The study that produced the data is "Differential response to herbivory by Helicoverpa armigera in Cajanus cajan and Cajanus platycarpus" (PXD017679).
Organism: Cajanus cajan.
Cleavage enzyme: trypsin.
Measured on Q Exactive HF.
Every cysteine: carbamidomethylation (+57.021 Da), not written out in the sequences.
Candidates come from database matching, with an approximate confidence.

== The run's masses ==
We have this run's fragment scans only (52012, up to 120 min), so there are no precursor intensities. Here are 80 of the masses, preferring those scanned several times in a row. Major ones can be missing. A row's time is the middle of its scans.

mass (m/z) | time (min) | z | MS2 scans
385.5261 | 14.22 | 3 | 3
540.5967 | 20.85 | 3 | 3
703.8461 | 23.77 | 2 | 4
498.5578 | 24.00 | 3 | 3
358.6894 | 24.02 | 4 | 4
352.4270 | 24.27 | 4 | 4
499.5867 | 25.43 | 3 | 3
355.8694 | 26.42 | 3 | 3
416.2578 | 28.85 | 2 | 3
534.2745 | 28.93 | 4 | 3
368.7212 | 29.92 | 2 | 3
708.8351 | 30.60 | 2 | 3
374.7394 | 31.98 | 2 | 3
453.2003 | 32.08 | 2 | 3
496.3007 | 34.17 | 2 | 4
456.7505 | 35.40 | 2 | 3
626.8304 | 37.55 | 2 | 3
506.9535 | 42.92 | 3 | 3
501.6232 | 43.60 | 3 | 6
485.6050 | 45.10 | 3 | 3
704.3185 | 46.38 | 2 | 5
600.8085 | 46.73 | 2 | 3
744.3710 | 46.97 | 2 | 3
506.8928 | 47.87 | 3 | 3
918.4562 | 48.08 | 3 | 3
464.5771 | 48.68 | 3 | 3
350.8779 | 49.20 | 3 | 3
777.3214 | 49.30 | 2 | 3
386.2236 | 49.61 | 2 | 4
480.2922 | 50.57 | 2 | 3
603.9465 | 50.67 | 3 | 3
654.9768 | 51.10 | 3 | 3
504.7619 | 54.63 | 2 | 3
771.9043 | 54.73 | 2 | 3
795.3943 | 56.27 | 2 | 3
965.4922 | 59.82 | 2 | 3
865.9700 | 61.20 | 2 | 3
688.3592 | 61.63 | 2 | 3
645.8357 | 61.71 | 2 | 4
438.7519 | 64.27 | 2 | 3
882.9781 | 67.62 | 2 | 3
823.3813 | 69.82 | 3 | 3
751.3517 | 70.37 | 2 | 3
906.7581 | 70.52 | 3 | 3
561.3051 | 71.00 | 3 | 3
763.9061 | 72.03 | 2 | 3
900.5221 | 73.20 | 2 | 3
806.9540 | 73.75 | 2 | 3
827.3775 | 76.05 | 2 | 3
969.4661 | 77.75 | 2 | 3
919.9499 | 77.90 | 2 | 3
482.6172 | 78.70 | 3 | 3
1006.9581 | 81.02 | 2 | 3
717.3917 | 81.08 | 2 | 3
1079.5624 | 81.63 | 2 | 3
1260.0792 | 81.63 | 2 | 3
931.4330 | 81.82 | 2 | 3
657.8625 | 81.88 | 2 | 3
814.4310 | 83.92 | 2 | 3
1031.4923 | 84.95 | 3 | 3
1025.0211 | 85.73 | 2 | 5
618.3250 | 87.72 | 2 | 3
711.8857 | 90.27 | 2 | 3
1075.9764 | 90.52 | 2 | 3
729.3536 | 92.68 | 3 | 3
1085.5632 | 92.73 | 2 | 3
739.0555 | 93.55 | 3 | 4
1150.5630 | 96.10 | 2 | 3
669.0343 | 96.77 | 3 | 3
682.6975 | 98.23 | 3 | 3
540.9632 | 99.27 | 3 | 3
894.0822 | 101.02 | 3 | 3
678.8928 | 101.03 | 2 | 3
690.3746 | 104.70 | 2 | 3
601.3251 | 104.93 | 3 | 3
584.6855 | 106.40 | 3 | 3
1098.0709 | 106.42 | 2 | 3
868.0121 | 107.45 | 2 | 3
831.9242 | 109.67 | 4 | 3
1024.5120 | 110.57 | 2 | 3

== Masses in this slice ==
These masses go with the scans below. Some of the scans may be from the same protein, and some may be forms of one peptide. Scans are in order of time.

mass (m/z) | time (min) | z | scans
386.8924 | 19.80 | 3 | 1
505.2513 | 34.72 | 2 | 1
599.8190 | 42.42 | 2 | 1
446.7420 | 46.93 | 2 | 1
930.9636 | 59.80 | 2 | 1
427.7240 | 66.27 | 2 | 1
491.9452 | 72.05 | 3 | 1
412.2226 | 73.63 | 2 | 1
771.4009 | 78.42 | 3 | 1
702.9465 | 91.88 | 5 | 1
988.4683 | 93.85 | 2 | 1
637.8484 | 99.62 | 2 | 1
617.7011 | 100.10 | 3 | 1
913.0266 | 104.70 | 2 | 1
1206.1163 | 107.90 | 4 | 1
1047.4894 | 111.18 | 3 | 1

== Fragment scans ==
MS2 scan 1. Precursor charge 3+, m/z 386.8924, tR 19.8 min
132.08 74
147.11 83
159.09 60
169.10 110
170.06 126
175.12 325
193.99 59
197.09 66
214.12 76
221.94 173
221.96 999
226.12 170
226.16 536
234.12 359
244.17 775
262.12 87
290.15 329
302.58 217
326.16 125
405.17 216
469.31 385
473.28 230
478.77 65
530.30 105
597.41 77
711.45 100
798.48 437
Best match: VNFSNKPKPK (prob. 99%)
Source protein: RRM domain-containing protein (KK1_002811, A0A151SP77)
Labelled peaks: 244.17 (y2); 226.16 (y2-H2O); 798.48 (y7); 469.31 (y4); 473.28 (y8++); 530.30 (y9++); 711.45 (y6); 147.11 (y1); 597.41 (y5); 214.12 (b2); 197.09 (b2-NH3)

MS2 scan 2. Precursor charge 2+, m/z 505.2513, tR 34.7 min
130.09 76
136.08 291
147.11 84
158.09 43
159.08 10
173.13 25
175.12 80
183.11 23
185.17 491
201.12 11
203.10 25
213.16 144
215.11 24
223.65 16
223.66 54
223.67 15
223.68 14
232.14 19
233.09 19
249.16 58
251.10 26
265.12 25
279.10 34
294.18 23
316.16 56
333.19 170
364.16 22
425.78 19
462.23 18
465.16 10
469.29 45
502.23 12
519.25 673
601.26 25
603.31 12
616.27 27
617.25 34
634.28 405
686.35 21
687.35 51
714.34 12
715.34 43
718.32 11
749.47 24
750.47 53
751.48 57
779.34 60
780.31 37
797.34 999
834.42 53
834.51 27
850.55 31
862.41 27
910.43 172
Best match: VLYDGETGR (prob. 99%)
Source protein: RRM domain-containing protein (KK1_002811, A0A151SP77)
Labelled peaks: 797.34 (y7); 519.25 (y5); 185.17 (a2); 634.28 (y6); 136.08 (imm(Y)); 910.43 (y8); 333.19 (y3); 213.16 (b2); 175.12 (y1); 779.34 (y7-H2O); 316.16 (y3-NH3); 158.09 (y1-NH3); 780.31 (y7-NH3); 617.25 (y6-NH3); 279.10 (internal YD); 616.27 (y6-H2O); 251.10 (internal YD-CO); 215.11 (y2-NH3); 232.14 (y2); 462.23 (y4); 502.23 (y5-NH3); 465.16 (internal YDGE); 159.08 (internal TG)

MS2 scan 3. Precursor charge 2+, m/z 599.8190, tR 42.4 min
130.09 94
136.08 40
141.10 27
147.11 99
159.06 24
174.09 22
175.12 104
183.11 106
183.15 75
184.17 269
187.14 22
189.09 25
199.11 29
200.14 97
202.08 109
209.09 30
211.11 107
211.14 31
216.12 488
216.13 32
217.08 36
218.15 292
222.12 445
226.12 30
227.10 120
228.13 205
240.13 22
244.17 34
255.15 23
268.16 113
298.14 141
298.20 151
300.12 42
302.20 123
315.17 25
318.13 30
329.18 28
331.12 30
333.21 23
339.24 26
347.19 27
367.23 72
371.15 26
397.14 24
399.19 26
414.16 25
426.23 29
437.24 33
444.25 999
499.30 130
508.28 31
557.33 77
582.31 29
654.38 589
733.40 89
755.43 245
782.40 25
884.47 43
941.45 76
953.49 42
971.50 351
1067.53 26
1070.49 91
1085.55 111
Best match: INSETPLPEAK (prob. 99%)
Source protein: Protease Do-like 14 (KK1_010460, A0A151TW24)
Labelled peaks: 444.25 (y4); 654.38 (y6); 971.50 (y9); 218.15 (y2); 755.43 (y7); 228.13 (b2); 298.14 (b3-NH3); 227.10 (internal PE); 1085.55 (y10); 202.08 (internal NS); 211.11 (b2-NH3); 147.11 (y1); 200.14 (a2); 130.09 (y1-NH3); 557.33 (y5); 183.15 (internal PL-CO); 884.47 (y8); 953.49 (y9-H2O); 300.12 (internal SET-H2O); 217.08 (internal SE); 437.24 (internal PLPE); 508.28 (internal PLPEA); 211.14 (internal PL); 331.12 (internal NSE); 318.13 (internal SET); 209.09 (internal PE-H2O); 426.23 (y4-H2O); 199.11 (internal TP); 329.18 (y3-H2O); 347.19 (y3); 189.09 (internal SE-CO); 315.17 (b3); 174.09 (internal NS-CO)

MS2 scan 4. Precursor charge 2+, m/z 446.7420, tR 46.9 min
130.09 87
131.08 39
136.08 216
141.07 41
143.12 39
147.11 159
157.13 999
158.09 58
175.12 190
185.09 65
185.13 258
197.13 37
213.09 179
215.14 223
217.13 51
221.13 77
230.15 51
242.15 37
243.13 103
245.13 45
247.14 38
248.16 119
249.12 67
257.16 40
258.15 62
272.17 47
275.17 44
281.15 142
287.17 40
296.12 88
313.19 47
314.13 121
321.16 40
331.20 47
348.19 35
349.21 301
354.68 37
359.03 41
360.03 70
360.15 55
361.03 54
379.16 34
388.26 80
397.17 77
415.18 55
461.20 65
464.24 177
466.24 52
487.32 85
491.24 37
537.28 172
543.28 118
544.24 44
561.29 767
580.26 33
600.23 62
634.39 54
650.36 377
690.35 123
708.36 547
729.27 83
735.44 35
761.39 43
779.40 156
Best match: AIFPDTTK (prob. 99%)
Source protein: PIFI-like Ig-like domain-containing protein (KK1_000227, A0A151SGV1)
Labelled peaks: 157.13 (a2); 561.29 (y5); 708.36 (y6); 349.21 (y3); 185.13 (b2); 213.09 (internal PD); 464.24 (y4); 147.11 (y1); 281.15 (y5++); 690.35 (y6-H2O); 314.13 (internal PDT); 248.16 (y2); 543.28 (y5-H2O); 296.12 (internal PDT-H2O); 130.09 (y1-NH3); 185.09 (internal PD-CO); 461.20 (internal FPDT); 360.15 (internal FPD); 415.18 (internal PDTT); 217.13 (internal FP-CO); 230.15 (y2-H2O); 331.20 (y3-H2O); 245.13 (internal FP); 354.68 (y6++)

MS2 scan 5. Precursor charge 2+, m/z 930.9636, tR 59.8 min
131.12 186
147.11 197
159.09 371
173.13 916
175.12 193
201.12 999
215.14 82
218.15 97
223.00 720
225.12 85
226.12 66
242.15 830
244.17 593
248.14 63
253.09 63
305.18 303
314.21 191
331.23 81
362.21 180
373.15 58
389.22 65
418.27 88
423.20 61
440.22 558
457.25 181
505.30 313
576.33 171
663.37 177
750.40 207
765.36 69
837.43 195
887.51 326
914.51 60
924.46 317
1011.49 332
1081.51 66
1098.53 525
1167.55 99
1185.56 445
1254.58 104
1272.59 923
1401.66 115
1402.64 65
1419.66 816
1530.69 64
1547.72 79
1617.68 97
Best match: TVLQFSSSSSSSSASLSAK (prob. 99%)
Source protein: Eukaryotic translation initiation factor 3 subunit F (KK1_020054, A0A151U936)
Labelled peaks: 201.12 (b2); 1272.59 (y14); 173.13 (a2); 242.15 (internal LQ); 1419.66 (y15); 1098.53 (y12); 1185.56 (y13); 1011.49 (y11); 924.46 (y10); 505.30 (y5); 305.18 (y3); 750.40 (y8); 147.11 (y1); 837.43 (y9); 314.21 (b3); 663.37 (y7); 576.33 (y6); 1401.66 (y15-H2O); 1254.58 (y14-H2O); 1167.55 (y13-H2O); 218.15 (y2); 418.27 (y4); 1547.72 (y16); 765.36 (y16-H2O++); 389.22 (internal LQF); 1402.64 (y15-NH3); 1530.69 (y16-NH3)

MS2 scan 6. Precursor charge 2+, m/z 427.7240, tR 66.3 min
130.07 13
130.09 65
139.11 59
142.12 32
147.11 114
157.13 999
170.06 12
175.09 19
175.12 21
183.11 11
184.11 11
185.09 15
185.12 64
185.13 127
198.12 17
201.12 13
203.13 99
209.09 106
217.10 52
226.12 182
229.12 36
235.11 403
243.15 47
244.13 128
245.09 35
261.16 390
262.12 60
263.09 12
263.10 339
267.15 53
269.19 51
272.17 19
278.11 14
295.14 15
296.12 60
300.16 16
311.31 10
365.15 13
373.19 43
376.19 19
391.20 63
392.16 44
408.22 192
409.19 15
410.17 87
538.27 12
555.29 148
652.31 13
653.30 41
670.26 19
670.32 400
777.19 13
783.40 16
Best match: AIDFFNK (prob. 99%)
Source protein: PIFI-like Ig-like domain-containing protein (KK1_000227, A0A151SGV1)
Labelled peaks: 157.13 (a2); 235.11 (internal DF-CO); 670.32 (y5); 261.16 (y2); 263.10 (internal DF); 408.22 (y3); 555.29 (y4); 244.13 (y2-NH3); 185.13 (b2); 147.11 (y1); 410.17 (internal DFF); 130.09 (y1-NH3); 391.20 (y3-NH3); 262.12 (internal FN); 267.15 (internal FF-CO); 243.15 (y2-H2O); 653.30 (y5-NH3); 229.12 (internal ID); 376.19 (internal IDF); 783.40 (y6); 300.16 (b3); 409.19 (internal FFN); 295.14 (internal FF); 201.12 (internal ID-CO); 652.31 (y5-H2O); 538.27 (y4-NH3)

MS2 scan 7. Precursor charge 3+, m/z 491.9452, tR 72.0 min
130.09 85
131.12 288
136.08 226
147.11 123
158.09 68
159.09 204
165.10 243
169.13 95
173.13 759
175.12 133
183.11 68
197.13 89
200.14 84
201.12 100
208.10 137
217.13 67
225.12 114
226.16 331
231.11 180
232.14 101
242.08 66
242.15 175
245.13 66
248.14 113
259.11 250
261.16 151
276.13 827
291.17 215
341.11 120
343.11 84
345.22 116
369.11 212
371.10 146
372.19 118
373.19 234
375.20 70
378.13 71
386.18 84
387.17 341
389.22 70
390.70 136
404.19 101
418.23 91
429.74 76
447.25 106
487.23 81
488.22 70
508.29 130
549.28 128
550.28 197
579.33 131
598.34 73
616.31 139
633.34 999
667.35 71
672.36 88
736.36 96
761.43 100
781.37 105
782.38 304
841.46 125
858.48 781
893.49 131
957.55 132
Best match: LQFQVPKPFQNK (prob. 99%)
Source protein: PIFI-like Ig-like domain-containing protein (KK1_000227, A0A151SGV1)
Labelled peaks: 633.34 (y5); 858.48 (y7); 373.19 (internal PFQ); 242.15 (b2); 261.16 (y2); 616.31 (y5-NH3); 957.55 (y8); 841.46 (y7-NH3); 147.11 (y1); 225.12 (b2-NH3); 404.19 (internal QFQ); 761.43 (y6); 672.36 (y11-NH3++); 130.09 (y1-NH3); 487.23 (internal PFQN); 429.74 (y7++); 598.34 (b5-H2O); 389.22 (b3); 375.20 (internal FQV)

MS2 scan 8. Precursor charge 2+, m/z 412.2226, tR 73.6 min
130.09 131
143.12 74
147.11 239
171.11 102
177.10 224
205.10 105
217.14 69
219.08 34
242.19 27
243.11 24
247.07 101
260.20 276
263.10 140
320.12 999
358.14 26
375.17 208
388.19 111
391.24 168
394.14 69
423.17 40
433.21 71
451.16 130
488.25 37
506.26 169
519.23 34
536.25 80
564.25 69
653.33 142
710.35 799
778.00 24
Best match: IGFDMLK (prob. 99%)
Source protein: Eukaryotic translation initiation factor 3 subunit F (KK1_020054, A0A151U936)
Labelled peaks: 320.12 (internal GFD); 710.35 (y6); 260.20 (y2); 147.11 (y1); 177.10 (internal GF-CO); 506.26 (y4); 391.24 (y3); 653.33 (y5); 263.10 (internal FD); 130.09 (y1-NH3); 451.16 (internal GFDM); 205.10 (internal GF); 171.11 (b2); 247.07 (internal DM); 536.25 (a5); 143.12 (a2); 433.21 (b4); 394.14 (internal FDM); 564.25 (b5); 488.25 (y4-H2O); 219.08 (internal DM-CO); 242.19 (y2-H2O)

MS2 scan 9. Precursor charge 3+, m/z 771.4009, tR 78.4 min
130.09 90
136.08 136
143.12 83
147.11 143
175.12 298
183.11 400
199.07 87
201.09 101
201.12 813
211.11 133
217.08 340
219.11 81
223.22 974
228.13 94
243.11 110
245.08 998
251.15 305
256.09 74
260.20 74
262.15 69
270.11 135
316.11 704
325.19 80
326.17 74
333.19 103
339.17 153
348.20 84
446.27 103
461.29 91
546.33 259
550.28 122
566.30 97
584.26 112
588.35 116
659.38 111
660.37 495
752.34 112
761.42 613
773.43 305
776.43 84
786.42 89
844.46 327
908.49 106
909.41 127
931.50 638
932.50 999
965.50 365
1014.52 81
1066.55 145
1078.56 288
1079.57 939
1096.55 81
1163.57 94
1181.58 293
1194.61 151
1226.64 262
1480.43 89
Best match: EVQNPIHLTVDTGFTNGAGTIK (prob. 90%)
Source protein: Eukaryotic translation initiation factor 3 subunit F (KK1_020054, A0A151U936)
Labelled peaks: 201.12 (a2); 931.50 (b8); 761.42 (y8); 660.37 (y7); 965.50 (y10); 1181.58 (y12); 546.33 (y6); 339.17 (b3-H2O); 1066.55 (y11); 147.11 (y1); 211.11 (b2-H2O); 243.11 (internal NGA); 908.49 (y9); 1163.57 (y12-H2O); 461.29 (internal PIHL); 130.09 (y1-NH3); 348.20 (internal PIH); 325.19 (internal NPI); 260.20 (y2)
Further peaks fit a co-eluting peptide: DEAFFSANAAALASR, charge 2, m/z 770.87; its peaks: 175.12 (y1); 245.08 (b2); 262.15 (y2); 316.11 (b3); 333.19 (y3); 446.27 (y4); 588.35 (y6); 659.38 (y7); 773.43 (y8); 844.46 (y9); 1078.56 (y11)

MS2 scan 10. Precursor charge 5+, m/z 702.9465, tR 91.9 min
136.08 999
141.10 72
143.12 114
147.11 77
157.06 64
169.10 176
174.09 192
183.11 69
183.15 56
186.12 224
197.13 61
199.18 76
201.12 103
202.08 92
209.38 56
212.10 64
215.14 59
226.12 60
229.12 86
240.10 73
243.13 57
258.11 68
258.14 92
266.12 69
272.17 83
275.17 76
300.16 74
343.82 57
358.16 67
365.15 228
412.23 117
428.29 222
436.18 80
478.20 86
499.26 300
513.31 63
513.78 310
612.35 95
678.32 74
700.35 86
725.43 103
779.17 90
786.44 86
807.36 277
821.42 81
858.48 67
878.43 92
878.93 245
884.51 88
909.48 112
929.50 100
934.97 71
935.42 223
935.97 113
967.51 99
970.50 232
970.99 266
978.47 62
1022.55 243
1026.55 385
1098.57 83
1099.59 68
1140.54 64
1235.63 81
Best match: NSYAVPHNESIEQVALDIEYQHNMLLSHQK selected as M+3 (prob. 85%)
Source protein: Eukaryotic translation initiation factor 3 subunit F (KK1_020054, A0A151U936)
Labelled peaks: 136.08 (imm(Y)); 499.26 (y4); 878.93 (y14++ M+1); 365.15 (b3); 174.09 (a2); 412.23 (y3); 725.43 (y6); 612.35 (y5); 202.08 (b2); 258.14 (y2-NH3); 878.43 (y14++); 478.20 (internal PHNE); 1235.63 (y10); 436.18 (b4); 147.11 (y1); 275.17 (y2); 300.16 (internal ALD); 934.97 (y15++); 358.16 (internal DIE)

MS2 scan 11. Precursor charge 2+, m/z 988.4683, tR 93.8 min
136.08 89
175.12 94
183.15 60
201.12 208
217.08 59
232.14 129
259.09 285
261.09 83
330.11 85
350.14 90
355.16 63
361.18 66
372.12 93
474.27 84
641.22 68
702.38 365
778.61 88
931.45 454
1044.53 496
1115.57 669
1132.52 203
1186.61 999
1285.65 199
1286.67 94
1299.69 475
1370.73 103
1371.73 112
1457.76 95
Best match: EEMESALAALNDVELEGR (prob. 99%)
Source protein: RRM domain-containing protein (KK1_002811, A0A151SP77)
Labelled peaks: 1186.61 (y11); 1115.57 (y10); 1044.53 (y9); 1299.69 (y12); 931.45 (y8); 702.38 (y6); 259.09 (b2); 232.14 (y2); 1371.73 (y13 M+1); 1370.73 (y13); 1457.76 (y14); 175.12 (y1); 372.12 (b3-H2O); 474.27 (y4); 261.09 (internal EM); 361.18 (y3); 217.08 (internal ES)

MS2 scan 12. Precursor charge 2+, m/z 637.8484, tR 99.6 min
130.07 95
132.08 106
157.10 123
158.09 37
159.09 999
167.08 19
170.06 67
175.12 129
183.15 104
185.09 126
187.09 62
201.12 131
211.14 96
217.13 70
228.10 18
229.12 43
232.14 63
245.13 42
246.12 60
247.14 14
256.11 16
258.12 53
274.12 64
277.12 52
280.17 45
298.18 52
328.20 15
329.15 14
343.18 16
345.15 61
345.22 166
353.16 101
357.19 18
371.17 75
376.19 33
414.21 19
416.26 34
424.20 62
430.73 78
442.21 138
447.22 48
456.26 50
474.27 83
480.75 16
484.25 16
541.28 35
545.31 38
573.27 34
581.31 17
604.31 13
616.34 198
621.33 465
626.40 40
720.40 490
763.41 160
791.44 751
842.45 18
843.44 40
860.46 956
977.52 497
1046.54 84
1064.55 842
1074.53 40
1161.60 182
Best match: LPSWAVFEIGR (prob. 99%)
Source protein: PIFI-like Ig-like domain-containing protein (KK1_000227, A0A151SGV1)
Labelled peaks: 159.09 (imm(W)); 1064.55 (y9); 791.44 (y7); 977.52 (y8); 720.40 (y6); 621.33 (y5); 1161.60 (y10); 345.22 (y3); 442.21 (internal PSWA); 175.12 (y1); 185.09 (internal PS); 157.10 (internal PS-CO); 183.15 (a2); 353.16 (internal PSW-H2O); 211.14 (b2); 1046.54 (y9-H2O); 474.27 (y4); 371.17 (internal PSW); 274.12 (internal SW); 232.14 (y2); 345.15 (internal SWA); 246.12 (internal SW-CO); 258.12 (internal WA); 277.12 (internal FE); 298.18 (b3); 456.26 (y4-H2O); 447.22 (internal AVFE); 280.17 (b3-H2O); 158.09 (y1-NH3); 541.28 (internal PSWAV); 376.19 (internal VFE); 167.08 (internal PS-H2O); 357.19 (internal WAV); 581.31 (y10++); 480.75 (y8-NH3++); 256.11 (internal SW-H2O); 484.25 (b4); 328.20 (y3-NH3); 247.14 (internal VF); 604.31 (y5-NH3)
Further peaks fit a co-eluting peptide: DLWPFAEQLR, charge 2, m/z 637.83; its peaks: 229.12 (b2); 416.26 (y3); 545.31 (y4); 616.34 (y5); 763.41 (y6); 860.46 (y7)

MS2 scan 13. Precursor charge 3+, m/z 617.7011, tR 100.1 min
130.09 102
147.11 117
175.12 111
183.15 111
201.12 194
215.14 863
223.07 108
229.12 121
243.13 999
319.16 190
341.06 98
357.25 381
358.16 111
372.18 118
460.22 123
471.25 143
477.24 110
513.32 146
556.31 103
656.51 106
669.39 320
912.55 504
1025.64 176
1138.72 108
Best match: LEEVIEILGDKVGVPIK (prob. 99%)
Source protein: Protease Do-like 14 (KK1_010460, A0A151TW24)
Labelled peaks: 243.13 (b2); 215.14 (a2); 912.55 (y9); 357.25 (y3); 201.12 (internal EV-CO); 1025.64 (y10); 513.32 (y10++); 471.25 (b4); 229.12 (internal EV); 372.18 (b3); 147.11 (y1); 358.16 (internal EEV); 1138.72 (y11); 130.09 (y1-NH3)

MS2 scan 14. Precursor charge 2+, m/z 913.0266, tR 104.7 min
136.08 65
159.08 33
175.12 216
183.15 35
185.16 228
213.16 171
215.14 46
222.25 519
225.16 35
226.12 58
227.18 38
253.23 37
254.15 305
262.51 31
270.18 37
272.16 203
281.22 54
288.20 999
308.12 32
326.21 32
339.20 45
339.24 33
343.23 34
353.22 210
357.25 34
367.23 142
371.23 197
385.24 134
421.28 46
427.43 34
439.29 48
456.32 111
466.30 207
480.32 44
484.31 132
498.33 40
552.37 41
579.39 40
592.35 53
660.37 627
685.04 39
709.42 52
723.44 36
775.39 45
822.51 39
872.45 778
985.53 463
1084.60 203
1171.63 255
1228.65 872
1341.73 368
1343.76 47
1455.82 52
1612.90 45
Best match: VIGTLLGSVLPDGTVDIR (prob. 99%)
Source protein: Eukaryotic translation initiation factor 3 subunit F (KK1_020054, A0A151U936)
Labelled peaks: 288.20 (y2); 1228.65 (y12); 872.45 (y8); 660.37 (y6); 985.53 (y9); 1341.73 (y13); 254.15 (internal IGT-H2O); 1171.63 (y11); 185.16 (a2); 175.12 (y1); 353.22 (b4-H2O); 466.30 (b5-H2O); 272.16 (internal IGT); 1084.60 (y10); 371.23 (b4); 213.16 (b2); 385.24 (internal IGTL); 484.31 (b5); 456.32 (a5); 215.14 (internal TL); 775.39 (y7); 1612.90 (y16); 579.39 (b6-H2O); 822.51 (b9-H2O); 227.18 (internal LL); 270.18 (b3); 723.44 (b8-H2O); 343.23 (a4); 159.08 (internal GT)

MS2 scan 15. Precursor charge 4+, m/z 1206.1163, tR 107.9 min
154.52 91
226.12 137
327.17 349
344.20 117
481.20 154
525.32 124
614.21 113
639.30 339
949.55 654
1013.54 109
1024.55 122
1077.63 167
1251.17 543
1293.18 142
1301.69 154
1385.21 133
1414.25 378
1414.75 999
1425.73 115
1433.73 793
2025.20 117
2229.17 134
Best match: no peptide assigned

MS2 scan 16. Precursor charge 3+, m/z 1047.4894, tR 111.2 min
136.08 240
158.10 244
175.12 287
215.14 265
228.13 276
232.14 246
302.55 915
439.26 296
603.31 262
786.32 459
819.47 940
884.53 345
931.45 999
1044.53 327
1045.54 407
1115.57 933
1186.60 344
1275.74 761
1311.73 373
Best match: GYGFVCYSTKEEMESALAALNDVELEGR selected as M+2 (prob. 90%)
Source protein: RRM domain-containing protein (KK1_002811, A0A151SP77)
Labelled peaks: 931.45 (y8); 1115.57 (y10); 1186.60 (y11); 1044.53 (y9); 175.12 (y1); 228.13 (internal LN); 603.31 (y5); 232.14 (y2); 136.08 (imm(Y))

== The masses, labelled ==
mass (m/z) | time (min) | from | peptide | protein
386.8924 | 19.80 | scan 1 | VNFSNKPKPK | RRM domain-containing protein (A0A151SP77)
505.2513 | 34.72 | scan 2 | VLYDGETGR | RRM domain-containing protein (A0A151SP77)
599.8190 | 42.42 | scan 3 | INSETPLPEAK | Protease Do-like 14 (A0A151TW24)
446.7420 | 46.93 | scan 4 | AIFPDTTK | PIFI-like Ig-like domain-containing protein (A0A151SGV1)
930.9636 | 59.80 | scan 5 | TVLQFSSSSSSSSASLSAK | Eukaryotic translation initiation factor 3 subunit F (A0A151U936)
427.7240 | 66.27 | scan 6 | AIDFFNK | PIFI-like Ig-like domain-containing protein (A0A151SGV1)
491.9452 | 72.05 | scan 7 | LQFQVPKPFQNK | PIFI-like Ig-like domain-containing protein (A0A151SGV1)
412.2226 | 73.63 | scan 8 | IGFDMLK | Eukaryotic translation initiation factor 3 subunit F (A0A151U936)
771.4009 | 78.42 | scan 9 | EVQNPIHLTVDTGFTNGAGTIK | Eukaryotic translation initiation factor 3 subunit F (A0A151U936)
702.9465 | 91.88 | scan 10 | NSYAVPHNESIEQVALDIEYQHNMLLSHQK selected as M+3 | Eukaryotic translation initiation factor 3 subunit F (A0A151U936)
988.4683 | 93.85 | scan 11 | EEMESALAALNDVELEGR | RRM domain-containing protein (A0A151SP77)
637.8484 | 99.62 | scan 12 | LPSWAVFEIGR | PIFI-like Ig-like domain-containing protein (A0A151SGV1)
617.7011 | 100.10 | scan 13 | LEEVIEILGDKVGVPIK | Protease Do-like 14 (A0A151TW24)
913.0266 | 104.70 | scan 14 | VIGTLLGSVLPDGTVDIR | Eukaryotic translation initiation factor 3 subunit F (A0A151U936)
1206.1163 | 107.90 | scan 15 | unlabelled | -
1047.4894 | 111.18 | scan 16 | GYGFVCYSTKEEMESALAALNDVELEGR selected as M+2 | RRM domain-containing protein (A0A151SP77)

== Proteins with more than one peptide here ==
- Scans 1, 2, 11 and 16: 4 peptides of RRM domain-containing protein (KK1_002811, A0A151SP77). These scans cover residues 182-191, 231-239 and 242-269 of its 283 residues.
- Scans 3 and 13: 2 peptides of Protease Do-like 14 (KK1_010460, A0A151TW24). These scans cover residues 189-199 and 375-391 of its 415 residues.
- Scans 4, 6, 7 and 12: 4 peptides of PIFI-like Ig-like domain-containing protein (KK1_000227, A0A151SGV1). These scans cover residues 73-83, 182-200 and 215-222 of its 278 residues.
- Scans 5, 8, 9, 10 and 14: 5 peptides of Eukaryotic translation initiation factor 3 subunit F (KK1_020054, A0A151U936). These scans cover residues 7-25, 48-95, 126-147 and 180-186 of its 289 residues.